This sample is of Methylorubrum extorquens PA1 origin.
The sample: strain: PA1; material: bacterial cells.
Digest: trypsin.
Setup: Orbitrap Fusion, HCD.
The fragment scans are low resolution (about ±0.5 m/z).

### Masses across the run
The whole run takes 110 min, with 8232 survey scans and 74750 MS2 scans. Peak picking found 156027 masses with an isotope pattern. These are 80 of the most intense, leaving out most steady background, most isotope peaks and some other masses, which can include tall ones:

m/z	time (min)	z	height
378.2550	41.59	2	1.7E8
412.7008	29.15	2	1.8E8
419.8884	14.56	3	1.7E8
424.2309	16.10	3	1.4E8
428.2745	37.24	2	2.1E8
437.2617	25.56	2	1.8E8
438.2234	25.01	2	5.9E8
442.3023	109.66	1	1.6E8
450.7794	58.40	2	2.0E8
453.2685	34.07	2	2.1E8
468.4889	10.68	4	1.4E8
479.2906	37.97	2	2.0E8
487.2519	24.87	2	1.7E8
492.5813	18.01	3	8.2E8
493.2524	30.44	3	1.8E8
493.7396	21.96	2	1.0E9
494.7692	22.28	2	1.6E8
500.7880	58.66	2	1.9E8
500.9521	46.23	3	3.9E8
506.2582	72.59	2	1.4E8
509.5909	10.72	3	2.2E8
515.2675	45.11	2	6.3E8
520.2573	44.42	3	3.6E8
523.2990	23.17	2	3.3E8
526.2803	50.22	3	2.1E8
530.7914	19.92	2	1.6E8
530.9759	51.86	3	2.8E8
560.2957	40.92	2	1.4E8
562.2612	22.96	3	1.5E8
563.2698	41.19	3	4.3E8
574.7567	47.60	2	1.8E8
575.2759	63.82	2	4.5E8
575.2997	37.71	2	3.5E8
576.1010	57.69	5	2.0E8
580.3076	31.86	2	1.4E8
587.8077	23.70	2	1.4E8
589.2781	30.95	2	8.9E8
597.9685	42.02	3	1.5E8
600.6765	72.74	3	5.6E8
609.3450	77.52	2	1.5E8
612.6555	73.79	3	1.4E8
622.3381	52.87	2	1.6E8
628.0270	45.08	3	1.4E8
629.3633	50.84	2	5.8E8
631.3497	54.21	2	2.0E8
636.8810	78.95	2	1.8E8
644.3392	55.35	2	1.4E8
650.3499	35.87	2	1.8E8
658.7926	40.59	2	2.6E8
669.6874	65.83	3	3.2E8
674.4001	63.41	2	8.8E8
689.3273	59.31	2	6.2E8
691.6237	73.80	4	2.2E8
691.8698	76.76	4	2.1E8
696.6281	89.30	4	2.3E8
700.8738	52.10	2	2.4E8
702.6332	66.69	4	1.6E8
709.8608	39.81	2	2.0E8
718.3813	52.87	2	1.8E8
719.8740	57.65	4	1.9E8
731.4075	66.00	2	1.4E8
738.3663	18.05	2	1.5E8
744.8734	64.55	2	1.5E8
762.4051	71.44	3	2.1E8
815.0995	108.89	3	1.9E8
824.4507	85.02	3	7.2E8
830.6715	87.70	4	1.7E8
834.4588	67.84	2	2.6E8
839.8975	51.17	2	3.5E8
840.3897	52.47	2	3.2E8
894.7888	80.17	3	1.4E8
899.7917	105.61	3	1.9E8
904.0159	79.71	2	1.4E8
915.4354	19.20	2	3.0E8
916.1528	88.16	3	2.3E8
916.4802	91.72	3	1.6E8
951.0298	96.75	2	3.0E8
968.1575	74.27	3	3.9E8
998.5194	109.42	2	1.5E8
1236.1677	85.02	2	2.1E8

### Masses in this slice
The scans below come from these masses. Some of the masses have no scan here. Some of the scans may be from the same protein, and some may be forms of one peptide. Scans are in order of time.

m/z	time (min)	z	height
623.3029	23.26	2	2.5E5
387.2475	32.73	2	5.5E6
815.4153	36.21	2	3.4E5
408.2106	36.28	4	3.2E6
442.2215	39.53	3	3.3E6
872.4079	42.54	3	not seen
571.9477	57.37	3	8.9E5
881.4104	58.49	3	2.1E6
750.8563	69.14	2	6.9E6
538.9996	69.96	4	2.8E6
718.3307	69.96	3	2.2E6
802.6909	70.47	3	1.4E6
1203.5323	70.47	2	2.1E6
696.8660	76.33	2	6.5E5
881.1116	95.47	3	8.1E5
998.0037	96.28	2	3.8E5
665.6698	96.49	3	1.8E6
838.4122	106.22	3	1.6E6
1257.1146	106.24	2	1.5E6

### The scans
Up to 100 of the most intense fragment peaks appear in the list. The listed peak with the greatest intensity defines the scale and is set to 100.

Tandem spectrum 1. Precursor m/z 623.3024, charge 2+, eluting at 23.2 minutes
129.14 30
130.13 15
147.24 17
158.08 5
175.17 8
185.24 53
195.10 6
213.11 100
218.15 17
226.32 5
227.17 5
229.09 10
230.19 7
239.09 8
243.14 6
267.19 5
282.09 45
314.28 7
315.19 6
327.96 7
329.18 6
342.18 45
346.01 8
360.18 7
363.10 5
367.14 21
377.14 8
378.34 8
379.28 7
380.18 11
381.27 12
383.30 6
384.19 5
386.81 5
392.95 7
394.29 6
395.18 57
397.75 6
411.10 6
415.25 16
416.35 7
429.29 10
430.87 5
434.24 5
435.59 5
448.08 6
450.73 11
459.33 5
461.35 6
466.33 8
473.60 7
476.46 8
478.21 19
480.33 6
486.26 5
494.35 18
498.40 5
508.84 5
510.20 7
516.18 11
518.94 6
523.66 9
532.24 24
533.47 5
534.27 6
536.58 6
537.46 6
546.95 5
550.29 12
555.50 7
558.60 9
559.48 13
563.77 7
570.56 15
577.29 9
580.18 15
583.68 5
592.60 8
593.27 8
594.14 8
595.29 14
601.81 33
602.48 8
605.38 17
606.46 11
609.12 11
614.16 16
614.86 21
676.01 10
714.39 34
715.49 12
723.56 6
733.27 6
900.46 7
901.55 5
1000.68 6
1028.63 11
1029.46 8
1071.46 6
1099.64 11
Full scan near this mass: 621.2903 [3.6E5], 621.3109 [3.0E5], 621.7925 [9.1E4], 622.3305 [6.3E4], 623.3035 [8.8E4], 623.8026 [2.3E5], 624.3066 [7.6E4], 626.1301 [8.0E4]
Ions assigned:
147.24: y1
218.15: y2
532.24: y4
415.25: b3
714.39: b6
900.46: b7
450.73: b7²⁺
1028.63: b8
1099.64: b9
550.29: b9²⁺
129.14: y1-H2O
494.35: b4-H2O or y8²⁺
614.16: prec-H2O²⁺
715.49: b6+i
1029.46: b8+i
Sequences that fit:
1) (+43.01)-TNRPSDWQAK, probability 50%
Protein: Formate dehydrogenase subunit alpha (BK022_05315, A0A1S1P3A3, Methylorubrum extorquens), if the peptide is right

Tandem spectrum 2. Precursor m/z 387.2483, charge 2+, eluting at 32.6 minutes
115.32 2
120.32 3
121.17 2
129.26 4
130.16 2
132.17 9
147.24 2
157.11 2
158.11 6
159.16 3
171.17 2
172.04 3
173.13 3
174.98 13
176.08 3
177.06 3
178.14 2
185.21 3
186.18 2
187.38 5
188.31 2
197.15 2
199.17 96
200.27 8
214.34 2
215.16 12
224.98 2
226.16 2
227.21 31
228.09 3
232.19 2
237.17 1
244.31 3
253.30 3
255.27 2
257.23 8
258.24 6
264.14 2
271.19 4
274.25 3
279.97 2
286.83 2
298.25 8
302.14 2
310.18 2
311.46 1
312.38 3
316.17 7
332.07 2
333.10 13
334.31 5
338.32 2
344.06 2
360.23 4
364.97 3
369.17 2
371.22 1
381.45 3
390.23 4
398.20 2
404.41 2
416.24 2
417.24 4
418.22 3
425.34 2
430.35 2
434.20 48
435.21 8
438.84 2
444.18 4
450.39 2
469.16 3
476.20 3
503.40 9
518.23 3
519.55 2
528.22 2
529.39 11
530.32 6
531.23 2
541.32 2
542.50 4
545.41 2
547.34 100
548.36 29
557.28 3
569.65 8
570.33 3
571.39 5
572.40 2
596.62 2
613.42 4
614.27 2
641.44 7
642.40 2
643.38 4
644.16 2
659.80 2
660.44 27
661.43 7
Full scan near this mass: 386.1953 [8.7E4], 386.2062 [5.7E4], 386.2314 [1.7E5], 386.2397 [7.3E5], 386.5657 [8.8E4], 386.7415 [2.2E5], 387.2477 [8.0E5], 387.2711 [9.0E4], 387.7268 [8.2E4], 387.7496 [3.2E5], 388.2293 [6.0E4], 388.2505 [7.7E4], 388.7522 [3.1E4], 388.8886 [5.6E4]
Ions assigned:
174.98: y1
333.10: y3
434.20: y4
547.34: y5
660.44: y6
227.21: b2
157.11: y1-H2O
158.11: y1-NH3
215.16: y2-NH3
316.17: y3-NH3
417.24: y4-NH3
529.39: y5-H2O
643.38: y6-NH3
199.17: a2
435.21: y4+i
548.36: y5+i
661.43: y6+i
Sequences that fit:
1) ILLTTGR, probability 50%
2) LILTTGR, probability 50%
Protein: Formate dehydrogenase subunit alpha (BK022_05315, A0A1S1P3A3, Methylorubrum extorquens)

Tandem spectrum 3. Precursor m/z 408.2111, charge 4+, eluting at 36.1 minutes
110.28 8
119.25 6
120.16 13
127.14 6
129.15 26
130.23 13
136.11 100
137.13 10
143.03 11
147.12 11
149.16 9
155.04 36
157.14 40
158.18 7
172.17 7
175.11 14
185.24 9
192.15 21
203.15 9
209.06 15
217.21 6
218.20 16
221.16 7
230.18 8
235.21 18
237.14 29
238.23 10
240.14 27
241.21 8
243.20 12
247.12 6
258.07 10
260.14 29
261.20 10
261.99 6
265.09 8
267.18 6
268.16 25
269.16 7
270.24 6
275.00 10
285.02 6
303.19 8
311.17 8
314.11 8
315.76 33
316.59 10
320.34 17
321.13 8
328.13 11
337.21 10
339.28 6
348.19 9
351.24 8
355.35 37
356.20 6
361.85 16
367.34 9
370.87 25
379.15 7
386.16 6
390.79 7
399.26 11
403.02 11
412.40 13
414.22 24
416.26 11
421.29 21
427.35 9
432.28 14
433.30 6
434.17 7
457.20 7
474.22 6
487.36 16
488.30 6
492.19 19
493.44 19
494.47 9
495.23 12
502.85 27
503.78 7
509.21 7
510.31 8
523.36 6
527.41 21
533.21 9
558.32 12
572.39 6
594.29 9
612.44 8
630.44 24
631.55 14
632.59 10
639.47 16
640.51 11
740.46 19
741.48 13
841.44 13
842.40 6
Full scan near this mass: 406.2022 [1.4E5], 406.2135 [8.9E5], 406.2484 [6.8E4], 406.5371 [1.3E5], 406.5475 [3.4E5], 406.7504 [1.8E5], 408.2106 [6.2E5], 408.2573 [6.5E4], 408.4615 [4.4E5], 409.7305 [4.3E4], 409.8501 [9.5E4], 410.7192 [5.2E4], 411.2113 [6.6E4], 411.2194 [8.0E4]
Ions assigned:
147.12: y1
218.20: y2
355.35: y3
639.47: y5
740.46: y6
841.44: y7
421.29: y7²⁺
502.85: y8²⁺
260.14: b2
414.22: b4
527.41: b5
129.15: y1-H2O
337.21: y3-H2O
339.28: b3-H2O
510.31: b5-NH3
120.16: immonium F
136.11: immonium Y
356.20: y3+i
842.40: y7+i
Sequences that fit:
1) MQPGIVYTTFHHAK, probability 99%
Protein: Formate dehydrogenase subunit alpha (BK022_05315, A0A1S1P3A3, Methylorubrum extorquens)

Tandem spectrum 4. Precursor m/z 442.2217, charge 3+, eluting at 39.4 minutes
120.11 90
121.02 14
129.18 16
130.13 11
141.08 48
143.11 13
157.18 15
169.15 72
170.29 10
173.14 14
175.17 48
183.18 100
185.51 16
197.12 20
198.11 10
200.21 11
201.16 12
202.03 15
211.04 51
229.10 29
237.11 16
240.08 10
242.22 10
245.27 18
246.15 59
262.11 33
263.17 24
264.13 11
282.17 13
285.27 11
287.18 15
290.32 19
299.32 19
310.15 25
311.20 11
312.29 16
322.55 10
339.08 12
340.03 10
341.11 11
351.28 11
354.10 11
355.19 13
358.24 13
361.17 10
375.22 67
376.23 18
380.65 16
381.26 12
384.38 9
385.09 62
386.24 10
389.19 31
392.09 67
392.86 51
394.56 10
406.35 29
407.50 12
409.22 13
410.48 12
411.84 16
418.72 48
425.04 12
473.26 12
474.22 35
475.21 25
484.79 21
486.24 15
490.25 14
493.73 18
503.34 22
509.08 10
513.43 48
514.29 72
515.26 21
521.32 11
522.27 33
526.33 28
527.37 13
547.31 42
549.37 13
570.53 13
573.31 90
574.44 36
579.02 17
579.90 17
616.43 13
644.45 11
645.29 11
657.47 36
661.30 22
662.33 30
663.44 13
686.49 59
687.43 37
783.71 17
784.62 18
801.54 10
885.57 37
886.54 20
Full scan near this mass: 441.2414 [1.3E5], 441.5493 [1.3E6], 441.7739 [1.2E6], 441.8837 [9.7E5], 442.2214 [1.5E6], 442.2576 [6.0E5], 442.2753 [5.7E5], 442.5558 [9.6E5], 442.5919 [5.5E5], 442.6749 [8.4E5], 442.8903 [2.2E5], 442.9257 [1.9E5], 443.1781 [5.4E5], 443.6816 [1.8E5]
Ions assigned:
175.17: y1
290.32: y2
389.19: y3
526.33: y4
657.47: y5
885.57: y7
493.73: y8²⁺
522.27: y9²⁺
579.02: y10²⁺
418.72: y11³⁺
169.15: b2
282.17: b3
141.08: a2
527.37: y4+i
886.54: y7+i
Sequences that fit:
1) APLGTPMMHVDR, probability 99%
Protein: Formate dehydrogenase subunit alpha (BK022_05315, A0A1S1P3A3, Methylorubrum extorquens)

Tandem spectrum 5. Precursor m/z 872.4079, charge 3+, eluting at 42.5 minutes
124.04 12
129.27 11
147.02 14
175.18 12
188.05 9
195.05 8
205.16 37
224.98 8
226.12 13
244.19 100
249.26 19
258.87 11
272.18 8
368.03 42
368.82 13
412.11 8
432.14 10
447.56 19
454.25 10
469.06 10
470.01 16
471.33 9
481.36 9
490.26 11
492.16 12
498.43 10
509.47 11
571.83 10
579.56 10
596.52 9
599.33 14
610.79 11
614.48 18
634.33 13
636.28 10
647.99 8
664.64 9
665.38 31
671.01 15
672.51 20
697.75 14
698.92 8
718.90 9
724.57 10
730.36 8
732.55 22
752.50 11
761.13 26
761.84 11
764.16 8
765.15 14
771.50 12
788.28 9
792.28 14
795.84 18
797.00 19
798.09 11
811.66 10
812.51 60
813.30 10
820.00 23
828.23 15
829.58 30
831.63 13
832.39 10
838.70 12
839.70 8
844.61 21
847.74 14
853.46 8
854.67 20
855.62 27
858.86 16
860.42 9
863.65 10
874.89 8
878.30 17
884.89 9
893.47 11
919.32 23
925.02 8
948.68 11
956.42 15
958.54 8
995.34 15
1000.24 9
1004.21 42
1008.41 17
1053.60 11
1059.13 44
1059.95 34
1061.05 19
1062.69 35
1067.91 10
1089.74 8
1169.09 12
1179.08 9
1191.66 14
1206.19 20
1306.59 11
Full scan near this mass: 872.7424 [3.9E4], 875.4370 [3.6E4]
Ions assigned:
147.02: y1
878.30: y8
1191.66: y11
1306.59: y12
797.00: y15²⁺
1004.21: y19²⁺
1067.91: y20²⁺
1206.19: y22²⁺
205.16: b2
368.03: b3
481.36: b4
1059.13: y20-H2O²⁺
752.50: b14-H2O²⁺ or y14-H2O²⁺
860.42: y8-H2O or b16-H2O²⁺
Sequences that fit:
1) GM(+15.99)YIQGEDIAQSDPDTHHVTSGLK, probability 99%
Protein: Formate dehydrogenase subunit alpha (BK022_05315, A0A1S1P3A3, Methylorubrum extorquens)

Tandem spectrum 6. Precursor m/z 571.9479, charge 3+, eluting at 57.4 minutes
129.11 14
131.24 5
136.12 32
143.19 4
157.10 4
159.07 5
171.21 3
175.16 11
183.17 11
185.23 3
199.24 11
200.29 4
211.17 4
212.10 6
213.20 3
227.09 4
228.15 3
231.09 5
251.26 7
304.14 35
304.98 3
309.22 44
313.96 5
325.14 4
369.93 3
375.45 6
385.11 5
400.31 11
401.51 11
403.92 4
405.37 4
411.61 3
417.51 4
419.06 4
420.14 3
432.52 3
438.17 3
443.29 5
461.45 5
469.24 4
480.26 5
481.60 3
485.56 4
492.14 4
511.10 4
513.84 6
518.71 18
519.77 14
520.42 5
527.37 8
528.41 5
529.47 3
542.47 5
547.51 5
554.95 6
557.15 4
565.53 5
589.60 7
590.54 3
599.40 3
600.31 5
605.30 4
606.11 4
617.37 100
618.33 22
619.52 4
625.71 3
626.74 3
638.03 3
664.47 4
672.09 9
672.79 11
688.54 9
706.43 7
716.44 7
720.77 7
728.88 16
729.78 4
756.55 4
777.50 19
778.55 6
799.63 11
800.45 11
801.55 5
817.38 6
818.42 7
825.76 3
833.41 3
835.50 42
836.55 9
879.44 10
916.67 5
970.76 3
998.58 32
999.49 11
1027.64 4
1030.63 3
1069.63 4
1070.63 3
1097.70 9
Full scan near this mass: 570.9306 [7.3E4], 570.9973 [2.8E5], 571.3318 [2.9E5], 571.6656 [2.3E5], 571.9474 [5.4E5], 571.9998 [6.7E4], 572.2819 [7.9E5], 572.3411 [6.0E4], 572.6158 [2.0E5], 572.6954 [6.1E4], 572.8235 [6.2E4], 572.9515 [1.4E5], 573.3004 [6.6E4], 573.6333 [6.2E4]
Ions assigned:
175.16: y1
304.14: y2
617.37: y5
309.22: y5²⁺
716.44: y6
879.44: y7
492.14: b4
605.30: b5
706.43: b6
835.50: b7
998.58: b8
1097.70: b9
688.54: b6-H2O
136.12: immonium Y
618.33: y5+i
836.55: b7+i
999.49: b8+i
Sequences that fit:
1) GRFMITEYVPTDER, probability 99%
Protein: Formate dehydrogenase subunit alpha (BK022_05315, A0A1S1P3A3, Methylorubrum extorquens)

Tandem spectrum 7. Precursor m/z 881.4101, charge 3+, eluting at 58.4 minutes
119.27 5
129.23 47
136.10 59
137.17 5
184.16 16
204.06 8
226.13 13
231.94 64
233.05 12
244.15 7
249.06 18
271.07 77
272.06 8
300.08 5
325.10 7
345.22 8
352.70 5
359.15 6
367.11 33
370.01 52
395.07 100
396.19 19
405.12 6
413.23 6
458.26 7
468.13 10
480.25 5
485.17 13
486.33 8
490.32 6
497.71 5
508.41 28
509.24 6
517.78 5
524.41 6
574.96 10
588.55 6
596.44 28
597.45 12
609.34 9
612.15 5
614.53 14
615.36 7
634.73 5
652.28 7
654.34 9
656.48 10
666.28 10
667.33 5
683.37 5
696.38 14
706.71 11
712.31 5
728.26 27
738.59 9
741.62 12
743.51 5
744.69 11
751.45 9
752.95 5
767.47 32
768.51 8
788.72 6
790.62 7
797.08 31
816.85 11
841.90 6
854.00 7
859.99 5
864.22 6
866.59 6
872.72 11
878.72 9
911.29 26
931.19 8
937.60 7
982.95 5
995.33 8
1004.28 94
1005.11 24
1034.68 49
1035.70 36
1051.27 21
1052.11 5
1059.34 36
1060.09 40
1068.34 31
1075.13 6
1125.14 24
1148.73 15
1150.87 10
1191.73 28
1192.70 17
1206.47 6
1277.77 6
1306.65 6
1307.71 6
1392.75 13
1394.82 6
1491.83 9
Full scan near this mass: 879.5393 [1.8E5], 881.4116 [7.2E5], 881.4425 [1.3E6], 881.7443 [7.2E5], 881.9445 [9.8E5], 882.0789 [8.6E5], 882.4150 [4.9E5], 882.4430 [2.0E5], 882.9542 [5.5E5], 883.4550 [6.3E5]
Relative to scan 5, the neutral mass is about 27.01 Da heavier. Shared peaks include scan 5's y8, y11, y12, y15²⁺, y19²⁺ and y20²⁺. Shifted by that mass: scan 5's b2 to 231.94, b3 to 395.07.
Ions assigned:
741.62: y7
878.72: y8
1191.73: y11
596.44: y11²⁺
1306.65: y12
797.08: y15²⁺
911.29: y17²⁺
1004.28: y19²⁺
1068.34: y20²⁺
231.94: b2
395.07: b3
129.23: y1-H2O
204.06: a2
367.11: a3
480.25: a4
508.41: b4 or y14³⁺
136.10: immonium Y
396.19: b3+i
1192.70: y11+i
1307.71: y12+i
Sequences that fit:
1) (+43.01)-GMYIQGEDIAQSDPDTHHVTSGLK, probability 90%
Protein: Formate dehydrogenase subunit alpha (BK022_05315, A0A1S1P3A3, Methylorubrum extorquens)

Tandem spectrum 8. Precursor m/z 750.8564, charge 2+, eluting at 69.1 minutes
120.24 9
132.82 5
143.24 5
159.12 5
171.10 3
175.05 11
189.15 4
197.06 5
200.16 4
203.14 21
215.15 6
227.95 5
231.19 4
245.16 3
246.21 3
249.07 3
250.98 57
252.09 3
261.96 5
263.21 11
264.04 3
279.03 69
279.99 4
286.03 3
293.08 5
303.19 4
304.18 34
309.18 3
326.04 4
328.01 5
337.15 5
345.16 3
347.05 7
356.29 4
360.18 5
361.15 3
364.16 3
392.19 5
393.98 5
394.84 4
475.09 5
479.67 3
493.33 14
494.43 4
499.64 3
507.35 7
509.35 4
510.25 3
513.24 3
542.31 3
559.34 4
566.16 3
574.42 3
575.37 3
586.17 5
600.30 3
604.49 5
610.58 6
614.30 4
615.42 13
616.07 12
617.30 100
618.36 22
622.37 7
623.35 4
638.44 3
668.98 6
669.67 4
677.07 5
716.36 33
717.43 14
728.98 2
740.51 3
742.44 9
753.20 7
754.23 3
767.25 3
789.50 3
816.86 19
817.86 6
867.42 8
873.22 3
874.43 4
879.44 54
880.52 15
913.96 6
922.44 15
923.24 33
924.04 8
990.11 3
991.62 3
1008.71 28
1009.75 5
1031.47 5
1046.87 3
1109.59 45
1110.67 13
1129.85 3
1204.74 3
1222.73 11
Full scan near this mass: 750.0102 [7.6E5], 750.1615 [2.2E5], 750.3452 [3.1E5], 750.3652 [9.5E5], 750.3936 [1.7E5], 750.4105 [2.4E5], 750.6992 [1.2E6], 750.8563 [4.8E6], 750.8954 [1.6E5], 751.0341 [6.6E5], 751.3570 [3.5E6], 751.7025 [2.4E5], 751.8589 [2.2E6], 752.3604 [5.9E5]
Compared with scan 6, this peptide measures about 213.12 Da lighter. The peaks in common include that scan's y1, y2, y5, y6 and y7. Moved by the same mass: that scan's b4 to 279.03 (b2 here), b5 to 392.19 (b3 here), b6 to 493.33 (b4 here), b7 to 622.37 (b5 here).
Ions assigned:
175.05: y1
304.18: y2
617.30: y5
716.36: y6
879.44: y7
1008.71: y8
1109.59: y9
1222.73: y10
279.03: b2
392.19: b3
493.33: b4
622.37: b5
600.30: y5-NH3
250.98: a2
364.16: a3
494.43: b4+i
618.36: y5+i
623.35: b5+i
717.43: y6+i
880.52: y7+i
1009.75: y8+i
1110.67: y9+i
Sequences that fit:
1) FMITEYVPTDER, probability 99%
Protein: Formate dehydrogenase subunit alpha (BK022_05315, A0A1S1P3A3, Methylorubrum extorquens)

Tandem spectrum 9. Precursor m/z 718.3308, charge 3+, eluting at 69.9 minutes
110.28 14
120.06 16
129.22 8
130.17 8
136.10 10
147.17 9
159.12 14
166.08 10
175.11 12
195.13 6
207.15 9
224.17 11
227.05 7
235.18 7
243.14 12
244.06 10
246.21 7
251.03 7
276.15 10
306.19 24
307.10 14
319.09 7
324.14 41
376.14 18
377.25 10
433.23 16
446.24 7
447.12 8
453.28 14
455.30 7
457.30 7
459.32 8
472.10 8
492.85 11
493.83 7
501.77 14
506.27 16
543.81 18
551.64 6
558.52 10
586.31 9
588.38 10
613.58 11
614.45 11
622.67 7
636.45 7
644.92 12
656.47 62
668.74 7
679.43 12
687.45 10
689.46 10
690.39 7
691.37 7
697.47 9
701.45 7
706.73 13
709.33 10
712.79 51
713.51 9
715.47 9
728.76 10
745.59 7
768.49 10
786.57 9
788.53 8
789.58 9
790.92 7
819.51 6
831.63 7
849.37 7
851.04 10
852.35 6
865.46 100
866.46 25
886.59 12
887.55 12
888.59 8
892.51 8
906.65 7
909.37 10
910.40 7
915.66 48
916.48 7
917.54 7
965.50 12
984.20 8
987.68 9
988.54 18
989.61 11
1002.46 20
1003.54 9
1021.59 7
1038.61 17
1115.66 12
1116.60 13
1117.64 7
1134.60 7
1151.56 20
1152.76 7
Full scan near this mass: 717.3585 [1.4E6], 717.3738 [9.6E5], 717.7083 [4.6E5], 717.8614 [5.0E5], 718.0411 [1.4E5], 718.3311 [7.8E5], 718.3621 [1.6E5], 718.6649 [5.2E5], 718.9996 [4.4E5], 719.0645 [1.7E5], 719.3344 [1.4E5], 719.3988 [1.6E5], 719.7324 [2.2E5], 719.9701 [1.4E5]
Ions assigned:
175.11: y1
306.19: y2
506.27: y4
768.49: y6
865.46: y7
433.23: y7²⁺
1002.46: y8
501.77: y8²⁺
1115.66: y9
558.52: y9²⁺
679.43: y11²⁺
786.57: y13²⁺
915.66: y15²⁺
984.20: y16²⁺
656.47: y16³⁺
324.14: b2
909.37: b7
455.30: b7²⁺
1038.61: b8
1151.56: b9
644.92: b10²⁺
453.28: b3 or y11³⁺
851.04: y14²⁺ or b14-H2O²⁺
120.06: immonium F
159.12: immonium W
866.46: y7+i
910.40: b7+i
1003.54: y8+i
1152.76: b9+i
Sequences that fit:
1) WHEEDVLEIHPFDAEMR, probability 99%
Protein: Formate dehydrogenase subunit alpha (BK022_05315, A0A1S1P3A3, Methylorubrum extorquens)

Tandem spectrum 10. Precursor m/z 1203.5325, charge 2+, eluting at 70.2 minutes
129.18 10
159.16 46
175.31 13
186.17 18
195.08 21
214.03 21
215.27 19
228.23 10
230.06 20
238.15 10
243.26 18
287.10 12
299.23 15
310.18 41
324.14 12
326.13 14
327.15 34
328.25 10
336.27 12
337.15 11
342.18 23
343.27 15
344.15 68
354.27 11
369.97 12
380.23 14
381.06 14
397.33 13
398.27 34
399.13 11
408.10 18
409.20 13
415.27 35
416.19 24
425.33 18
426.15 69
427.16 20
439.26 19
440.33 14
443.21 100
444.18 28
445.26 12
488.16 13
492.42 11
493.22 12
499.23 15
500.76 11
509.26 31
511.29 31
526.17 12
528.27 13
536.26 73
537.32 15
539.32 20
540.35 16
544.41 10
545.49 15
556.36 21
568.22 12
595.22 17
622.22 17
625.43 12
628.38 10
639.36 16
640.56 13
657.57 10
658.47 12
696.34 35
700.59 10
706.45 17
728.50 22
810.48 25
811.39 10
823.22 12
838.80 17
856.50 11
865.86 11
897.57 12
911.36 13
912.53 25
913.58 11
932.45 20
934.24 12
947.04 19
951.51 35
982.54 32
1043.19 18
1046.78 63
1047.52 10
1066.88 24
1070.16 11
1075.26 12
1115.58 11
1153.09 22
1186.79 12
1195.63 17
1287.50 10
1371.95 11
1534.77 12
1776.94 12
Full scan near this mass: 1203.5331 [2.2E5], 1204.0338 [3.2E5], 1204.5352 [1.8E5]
Ions assigned:
310.18: y2
439.26: y3
536.26: y4
696.34: y5
810.48: y6
911.36: y7
982.54: y8
1153.09: y20²⁺
230.06: b3
344.15: b4
443.21: b5
556.36: b6
129.18: y1-H2O
326.13: b4-H2O
327.15: b4-NH3
425.33: b5-H2O
426.15: b5-NH3
539.32: b6-NH3
639.36: b7-H2O
856.50: b9-NH3
415.27: a5
528.27: a6
427.16: b5-NH3+i
444.18: b5+i
537.32: y4+i
811.39: y6+i
Sequences that fit:
1) TGANVITTDYSDWATNC(+57.02)PEYK, probability 99%
Protein: Formate dehydrogenase subunit alpha (BK022_05315, A0A1S1P3A3, Methylorubrum extorquens)

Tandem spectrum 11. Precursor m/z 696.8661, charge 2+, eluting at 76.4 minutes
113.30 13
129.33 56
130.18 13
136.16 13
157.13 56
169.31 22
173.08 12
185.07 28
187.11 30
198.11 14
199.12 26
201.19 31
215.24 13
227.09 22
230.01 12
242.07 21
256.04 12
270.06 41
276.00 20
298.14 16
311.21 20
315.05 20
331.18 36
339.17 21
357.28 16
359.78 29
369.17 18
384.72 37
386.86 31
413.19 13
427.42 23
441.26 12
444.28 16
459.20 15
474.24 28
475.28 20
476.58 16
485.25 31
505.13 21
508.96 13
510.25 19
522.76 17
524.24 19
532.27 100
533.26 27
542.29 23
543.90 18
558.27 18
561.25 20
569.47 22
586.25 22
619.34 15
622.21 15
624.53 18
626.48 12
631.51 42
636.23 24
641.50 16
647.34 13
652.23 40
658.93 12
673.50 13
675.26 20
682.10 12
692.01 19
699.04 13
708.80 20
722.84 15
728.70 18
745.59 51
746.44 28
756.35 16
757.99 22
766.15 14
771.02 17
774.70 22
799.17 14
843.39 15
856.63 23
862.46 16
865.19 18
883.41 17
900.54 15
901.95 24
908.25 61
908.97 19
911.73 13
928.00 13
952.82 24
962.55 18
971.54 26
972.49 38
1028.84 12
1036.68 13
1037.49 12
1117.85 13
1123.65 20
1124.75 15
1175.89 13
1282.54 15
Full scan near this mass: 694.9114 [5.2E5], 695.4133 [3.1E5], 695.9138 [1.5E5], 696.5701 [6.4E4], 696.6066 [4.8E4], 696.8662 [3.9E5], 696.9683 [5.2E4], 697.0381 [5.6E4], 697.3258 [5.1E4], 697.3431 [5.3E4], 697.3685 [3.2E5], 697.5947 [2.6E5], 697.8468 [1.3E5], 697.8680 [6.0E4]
Ions assigned:
276.00: y2
532.27: y5
631.51: y6
745.59: y7
908.25: y8
1036.68: y9
1123.65: y10
157.13: b1
270.06: b2
357.28: b3
485.25: b4
339.17: b3-H2O
843.39: b7-H2O
900.54: b8-H2O
971.54: b9-H2O
972.49: b9-NH3
129.33: a1
242.07: a2
136.16: immonium Y
533.26: y5+i
746.44: y7+i
1124.75: y10+i
Sequences that fit:
1) (+43.01)-ILSQYNVGAQTR, probability 90%
Protein: Formate dehydrogenase subunit alpha (BK022_05315, A0A1S1P3A3, Methylorubrum extorquens)

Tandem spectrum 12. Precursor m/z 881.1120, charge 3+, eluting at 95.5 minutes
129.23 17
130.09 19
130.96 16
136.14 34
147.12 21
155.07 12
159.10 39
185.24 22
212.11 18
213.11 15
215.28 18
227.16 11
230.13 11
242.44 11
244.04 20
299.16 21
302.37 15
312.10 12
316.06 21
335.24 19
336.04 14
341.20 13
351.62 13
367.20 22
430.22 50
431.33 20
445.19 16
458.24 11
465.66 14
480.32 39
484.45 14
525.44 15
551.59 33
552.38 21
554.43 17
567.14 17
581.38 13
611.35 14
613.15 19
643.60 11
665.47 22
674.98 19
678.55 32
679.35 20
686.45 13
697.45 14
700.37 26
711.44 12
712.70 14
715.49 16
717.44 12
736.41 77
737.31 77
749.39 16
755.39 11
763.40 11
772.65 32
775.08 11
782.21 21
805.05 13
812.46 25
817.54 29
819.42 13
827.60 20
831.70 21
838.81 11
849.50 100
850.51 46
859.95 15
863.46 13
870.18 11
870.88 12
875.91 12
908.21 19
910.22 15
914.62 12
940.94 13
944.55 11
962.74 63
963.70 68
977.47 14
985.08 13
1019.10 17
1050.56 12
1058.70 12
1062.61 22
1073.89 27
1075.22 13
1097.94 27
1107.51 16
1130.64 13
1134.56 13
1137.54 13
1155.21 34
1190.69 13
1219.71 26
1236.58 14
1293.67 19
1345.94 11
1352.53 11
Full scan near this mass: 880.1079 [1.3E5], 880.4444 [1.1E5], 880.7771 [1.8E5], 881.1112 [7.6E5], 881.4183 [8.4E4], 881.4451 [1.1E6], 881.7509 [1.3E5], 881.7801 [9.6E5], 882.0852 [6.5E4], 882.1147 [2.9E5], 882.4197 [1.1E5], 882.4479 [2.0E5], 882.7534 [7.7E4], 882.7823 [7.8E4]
Ions assigned:
147.12: y1
367.20: y3
480.32: y4
665.47: y6
736.41: y7
849.50: y8
962.74: y9
1219.71: y12
674.98: y13²⁺
430.22: b4
715.49: b7
1107.51: b11
554.43: b11²⁺
1293.67: b12
130.09: y1-NH3
341.20: b3-H2O
755.39: b8-NH3
944.55: y9-H2O or b18-H2O²⁺
136.14: immonium Y
159.10: immonium W
431.33: b4+i
850.51: y8+i
Sequences that fit:
1) KVMAPMGGYGDWEGTVLLANALGYK, probability 99%
Protein: Formate dehydrogenase subunit alpha (BK022_05315, A0A1S1P3A3, Methylorubrum extorquens)

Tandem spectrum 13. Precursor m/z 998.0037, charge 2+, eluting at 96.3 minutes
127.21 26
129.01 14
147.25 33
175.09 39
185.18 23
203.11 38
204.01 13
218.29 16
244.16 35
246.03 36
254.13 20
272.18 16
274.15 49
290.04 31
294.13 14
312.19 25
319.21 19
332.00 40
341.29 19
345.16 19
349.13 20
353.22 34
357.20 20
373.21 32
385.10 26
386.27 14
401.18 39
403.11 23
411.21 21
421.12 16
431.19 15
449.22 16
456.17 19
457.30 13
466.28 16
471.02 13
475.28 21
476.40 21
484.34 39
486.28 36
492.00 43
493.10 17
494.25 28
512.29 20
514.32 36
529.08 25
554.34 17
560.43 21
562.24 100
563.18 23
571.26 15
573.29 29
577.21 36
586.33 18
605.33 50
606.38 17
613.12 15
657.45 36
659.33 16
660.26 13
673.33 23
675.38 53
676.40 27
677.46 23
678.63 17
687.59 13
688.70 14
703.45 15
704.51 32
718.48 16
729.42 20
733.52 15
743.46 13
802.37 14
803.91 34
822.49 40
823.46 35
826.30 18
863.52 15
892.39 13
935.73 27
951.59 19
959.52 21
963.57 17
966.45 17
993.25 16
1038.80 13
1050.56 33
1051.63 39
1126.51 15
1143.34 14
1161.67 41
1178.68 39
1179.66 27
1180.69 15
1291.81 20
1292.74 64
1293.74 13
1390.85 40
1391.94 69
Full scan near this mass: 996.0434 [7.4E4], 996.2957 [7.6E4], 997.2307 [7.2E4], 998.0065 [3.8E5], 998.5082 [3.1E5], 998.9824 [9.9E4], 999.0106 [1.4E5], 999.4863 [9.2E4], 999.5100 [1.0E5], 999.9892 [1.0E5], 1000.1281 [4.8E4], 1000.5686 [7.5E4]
Ions assigned:
147.25: y1
218.29: y2
319.21: y3
562.24: y5
675.38: y6
822.49: y7
935.73: y8
1050.56: y9
1178.68: y10
1291.81: y11
1390.85: y12
203.11: b2
332.00: b3
492.00: b4
605.33: b5
704.51: b6
431.19: y4-NH3
185.18: b2-H2O
175.09: a2
493.10: b4+i
563.18: y5+i
606.38: b5+i
1179.66: y10+i
Sequences that fit:
1) AMEC(+57.02)IVIQDLFLNETAK, probability 99%
Protein: Formate dehydrogenase subunit alpha (BK022_05315, A0A1S1P3A3, Methylorubrum extorquens)

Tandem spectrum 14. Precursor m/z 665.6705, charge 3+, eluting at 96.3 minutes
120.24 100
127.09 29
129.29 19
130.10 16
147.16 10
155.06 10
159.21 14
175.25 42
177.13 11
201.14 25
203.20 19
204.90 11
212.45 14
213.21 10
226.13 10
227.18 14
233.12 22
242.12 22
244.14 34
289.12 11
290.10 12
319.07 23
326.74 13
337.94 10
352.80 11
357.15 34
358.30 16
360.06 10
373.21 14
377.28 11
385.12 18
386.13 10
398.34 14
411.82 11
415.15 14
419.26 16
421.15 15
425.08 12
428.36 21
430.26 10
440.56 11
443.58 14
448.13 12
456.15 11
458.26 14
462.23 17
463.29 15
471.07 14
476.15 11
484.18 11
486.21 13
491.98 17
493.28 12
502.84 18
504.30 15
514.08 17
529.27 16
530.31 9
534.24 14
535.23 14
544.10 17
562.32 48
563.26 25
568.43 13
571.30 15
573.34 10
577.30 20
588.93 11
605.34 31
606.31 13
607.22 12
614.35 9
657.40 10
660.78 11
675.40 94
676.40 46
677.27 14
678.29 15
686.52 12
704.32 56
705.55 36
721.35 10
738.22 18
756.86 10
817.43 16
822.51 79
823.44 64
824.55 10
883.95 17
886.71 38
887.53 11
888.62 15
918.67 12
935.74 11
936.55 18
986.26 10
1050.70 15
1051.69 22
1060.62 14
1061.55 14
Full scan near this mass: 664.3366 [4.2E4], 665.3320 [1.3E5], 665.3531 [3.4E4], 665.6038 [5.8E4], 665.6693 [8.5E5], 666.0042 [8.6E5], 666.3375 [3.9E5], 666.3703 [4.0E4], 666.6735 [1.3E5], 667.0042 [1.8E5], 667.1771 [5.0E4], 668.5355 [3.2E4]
Same neutral mass as scan 13, in a different charge state and at about the same time. Shared peaks include that scan's b2, b5, b6, y1, y5, y6 and y7.
Ions assigned:
147.16: y1
562.32: y5
675.40: y6
822.51: y7
203.20: b2
605.34: b5
704.32: b6
817.43: b7
201.14: y2-NH3
430.26: y4-H2O
657.40: y6-H2O
175.25: a2
577.30: a5
120.24: immonium F
606.31: b5+i
676.40: y6+i
Sequences that fit:
1) AMEC(+57.02)IVIQDLFLNETAK, probability 99%
Protein: Formate dehydrogenase subunit alpha (BK022_05315, A0A1S1P3A3, Methylorubrum extorquens)

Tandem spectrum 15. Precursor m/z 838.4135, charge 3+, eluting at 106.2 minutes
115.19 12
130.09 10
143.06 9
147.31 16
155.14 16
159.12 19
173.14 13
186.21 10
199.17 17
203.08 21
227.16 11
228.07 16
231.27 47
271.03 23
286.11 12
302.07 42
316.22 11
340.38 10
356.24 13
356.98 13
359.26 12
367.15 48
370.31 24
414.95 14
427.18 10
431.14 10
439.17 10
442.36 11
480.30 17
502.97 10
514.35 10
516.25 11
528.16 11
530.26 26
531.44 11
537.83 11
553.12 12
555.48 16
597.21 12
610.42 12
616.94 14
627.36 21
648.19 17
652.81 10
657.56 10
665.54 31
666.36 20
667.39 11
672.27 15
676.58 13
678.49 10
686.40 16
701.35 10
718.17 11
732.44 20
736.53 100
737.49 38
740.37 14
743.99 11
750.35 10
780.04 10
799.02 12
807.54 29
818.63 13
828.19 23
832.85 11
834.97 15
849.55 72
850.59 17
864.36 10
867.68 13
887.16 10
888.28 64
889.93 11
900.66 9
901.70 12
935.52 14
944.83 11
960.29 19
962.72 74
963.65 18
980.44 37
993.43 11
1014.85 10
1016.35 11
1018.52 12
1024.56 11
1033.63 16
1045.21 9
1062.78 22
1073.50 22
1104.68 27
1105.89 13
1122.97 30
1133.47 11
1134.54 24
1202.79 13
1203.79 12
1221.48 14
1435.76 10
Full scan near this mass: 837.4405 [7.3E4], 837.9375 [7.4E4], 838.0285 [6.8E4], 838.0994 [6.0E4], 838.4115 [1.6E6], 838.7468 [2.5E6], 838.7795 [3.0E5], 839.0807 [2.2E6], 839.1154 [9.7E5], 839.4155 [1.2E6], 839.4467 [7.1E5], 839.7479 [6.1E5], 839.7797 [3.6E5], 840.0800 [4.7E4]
Against scan 12, the neutral mass is about 128.10 Da lighter. Recurring here: scan 12's y1, y3, y4, y6, y7, y8 and y9. Shifted by that mass: that scan's b4 to 302.07 (b3 here).
Ions assigned:
147.31: y1
367.15: y3
480.30: y4
665.54: y6
736.53: y7
849.55: y8
962.72: y9
610.42: y12²⁺
935.52: y17²⁺
231.27: b2
302.07: b3
530.26: b5
807.54: b8
864.36: b9
648.19: b12²⁺
676.58: b13²⁺
159.12: immonium W
531.44: b5+i
737.49: y7+i
850.59: y8+i
963.65: y9+i
Sequences that fit:
1) VMAPMGGYGDWEGTVLLANALGYK, probability 99%
Protein: Formate dehydrogenase subunit alpha (BK022_05315, A0A1S1P3A3, Methylorubrum extorquens)

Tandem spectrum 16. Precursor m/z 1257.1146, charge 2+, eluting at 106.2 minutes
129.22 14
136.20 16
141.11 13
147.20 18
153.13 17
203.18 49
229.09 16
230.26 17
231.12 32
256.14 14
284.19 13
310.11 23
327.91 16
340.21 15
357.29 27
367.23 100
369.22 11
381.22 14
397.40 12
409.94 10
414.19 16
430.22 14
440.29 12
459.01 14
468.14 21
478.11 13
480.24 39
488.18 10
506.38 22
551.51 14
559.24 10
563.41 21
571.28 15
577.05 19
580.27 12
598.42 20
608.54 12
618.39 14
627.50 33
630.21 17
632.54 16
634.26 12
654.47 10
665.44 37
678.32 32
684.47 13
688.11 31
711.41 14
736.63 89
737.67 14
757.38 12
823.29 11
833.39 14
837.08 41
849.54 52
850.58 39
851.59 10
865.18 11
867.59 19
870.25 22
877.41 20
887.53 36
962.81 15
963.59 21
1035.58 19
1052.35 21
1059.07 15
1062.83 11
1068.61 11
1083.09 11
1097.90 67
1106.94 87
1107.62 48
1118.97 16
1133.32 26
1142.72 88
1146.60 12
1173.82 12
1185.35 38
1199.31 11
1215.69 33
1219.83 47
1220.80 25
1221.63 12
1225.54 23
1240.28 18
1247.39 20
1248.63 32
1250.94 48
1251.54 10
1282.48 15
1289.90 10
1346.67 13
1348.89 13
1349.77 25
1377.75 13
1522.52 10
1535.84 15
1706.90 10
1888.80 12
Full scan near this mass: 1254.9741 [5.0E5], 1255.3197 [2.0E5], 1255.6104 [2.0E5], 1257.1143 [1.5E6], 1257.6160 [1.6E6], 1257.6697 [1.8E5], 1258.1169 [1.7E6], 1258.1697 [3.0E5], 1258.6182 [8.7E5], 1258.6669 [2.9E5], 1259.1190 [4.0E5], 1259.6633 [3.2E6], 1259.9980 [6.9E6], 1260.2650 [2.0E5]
Same neutral mass as scan 15, at another charge and at about the same time. Recurring here: that scan's b2, y1, y3, y4, y6, y7 and y8.
Ions assigned:
147.20: y1
310.11: y2
367.23: y3
480.24: y4
551.51: y5
665.44: y6
736.63: y7
849.54: y8
1219.83: y12
1348.89: y13
1706.90: y16
1106.94: y21²⁺
231.12: b2
129.22: y1-H2O
284.19: b3-H2O
381.22: b4-H2O
203.18: a2
559.24: a6
136.20: immonium Y
737.67: y7+i
1220.80: y12+i
Sequences that fit:
1) VMAPMGGYGDWEGTVLLANALGYK, probability 99%
Protein: Formate dehydrogenase subunit alpha (BK022_05315, A0A1S1P3A3, Methylorubrum extorquens)

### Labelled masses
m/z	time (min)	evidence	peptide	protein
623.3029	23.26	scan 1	(+43.01)-TNRPSDWQAK (only a guess)	Formate dehydrogenase subunit alpha (A0A1S1P3A3), if the peptide is right
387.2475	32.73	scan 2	ILLTTGR (I or L uncertain)	Formate dehydrogenase subunit alpha (A0A1S1P3A3)
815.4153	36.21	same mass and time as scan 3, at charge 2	MQPGIVYTTFHHAK	Formate dehydrogenase subunit alpha (A0A1S1P3A3)
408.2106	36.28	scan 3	MQPGIVYTTFHHAK	Formate dehydrogenase subunit alpha (A0A1S1P3A3)
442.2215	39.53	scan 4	APLGTPMMHVDR	Formate dehydrogenase subunit alpha (A0A1S1P3A3)
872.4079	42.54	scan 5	GM(+15.99)YIQGEDIAQSDPDTHHVTSGLK	Formate dehydrogenase subunit alpha (A0A1S1P3A3)
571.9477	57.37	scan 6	GRFMITEYVPTDER	Formate dehydrogenase subunit alpha (A0A1S1P3A3)
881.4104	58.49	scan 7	(+43.01)-GMYIQGEDIAQSDPDTHHVTSGLK	Formate dehydrogenase subunit alpha (A0A1S1P3A3)
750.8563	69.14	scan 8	FMITEYVPTDER	Formate dehydrogenase subunit alpha (A0A1S1P3A3)
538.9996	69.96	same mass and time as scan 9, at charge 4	WHEEDVLEIHPFDAEMR	Formate dehydrogenase subunit alpha (A0A1S1P3A3)
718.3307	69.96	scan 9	WHEEDVLEIHPFDAEMR	Formate dehydrogenase subunit alpha (A0A1S1P3A3)
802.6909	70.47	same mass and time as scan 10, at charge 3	TGANVITTDYSDWATNC(+57.02)PEYK	Formate dehydrogenase subunit alpha (A0A1S1P3A3)
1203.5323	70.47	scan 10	TGANVITTDYSDWATNC(+57.02)PEYK	Formate dehydrogenase subunit alpha (A0A1S1P3A3)
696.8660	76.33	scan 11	(+43.01)-ILSQYNVGAQTR	Formate dehydrogenase subunit alpha (A0A1S1P3A3)
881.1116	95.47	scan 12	KVMAPMGGYGDWEGTVLLANALGYK	Formate dehydrogenase subunit alpha (A0A1S1P3A3)
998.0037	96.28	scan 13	AMEC(+57.02)IVIQDLFLNETAK	Formate dehydrogenase subunit alpha (A0A1S1P3A3)
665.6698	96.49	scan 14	AMEC(+57.02)IVIQDLFLNETAK	Formate dehydrogenase subunit alpha (A0A1S1P3A3)
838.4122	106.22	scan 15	VMAPMGGYGDWEGTVLLANALGYK	Formate dehydrogenase subunit alpha (A0A1S1P3A3)
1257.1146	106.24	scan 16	VMAPMGGYGDWEGTVLLANALGYK	Formate dehydrogenase subunit alpha (A0A1S1P3A3)

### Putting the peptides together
- Scans 2, 3, 4, 5, 6, 7, 8, 9, 10, 11, 12, 13, 14, 15 and 16: 12 peptides of Formate dehydrogenase subunit alpha (BK022_05315, A0A1S1P3A3, Methylorubrum extorquens). These scans cover residues 641-681, 711-735, 777-788, 794-807, 814-832, 839-855 and 882-916 of its 950 residues. Scan 1 may belong here too.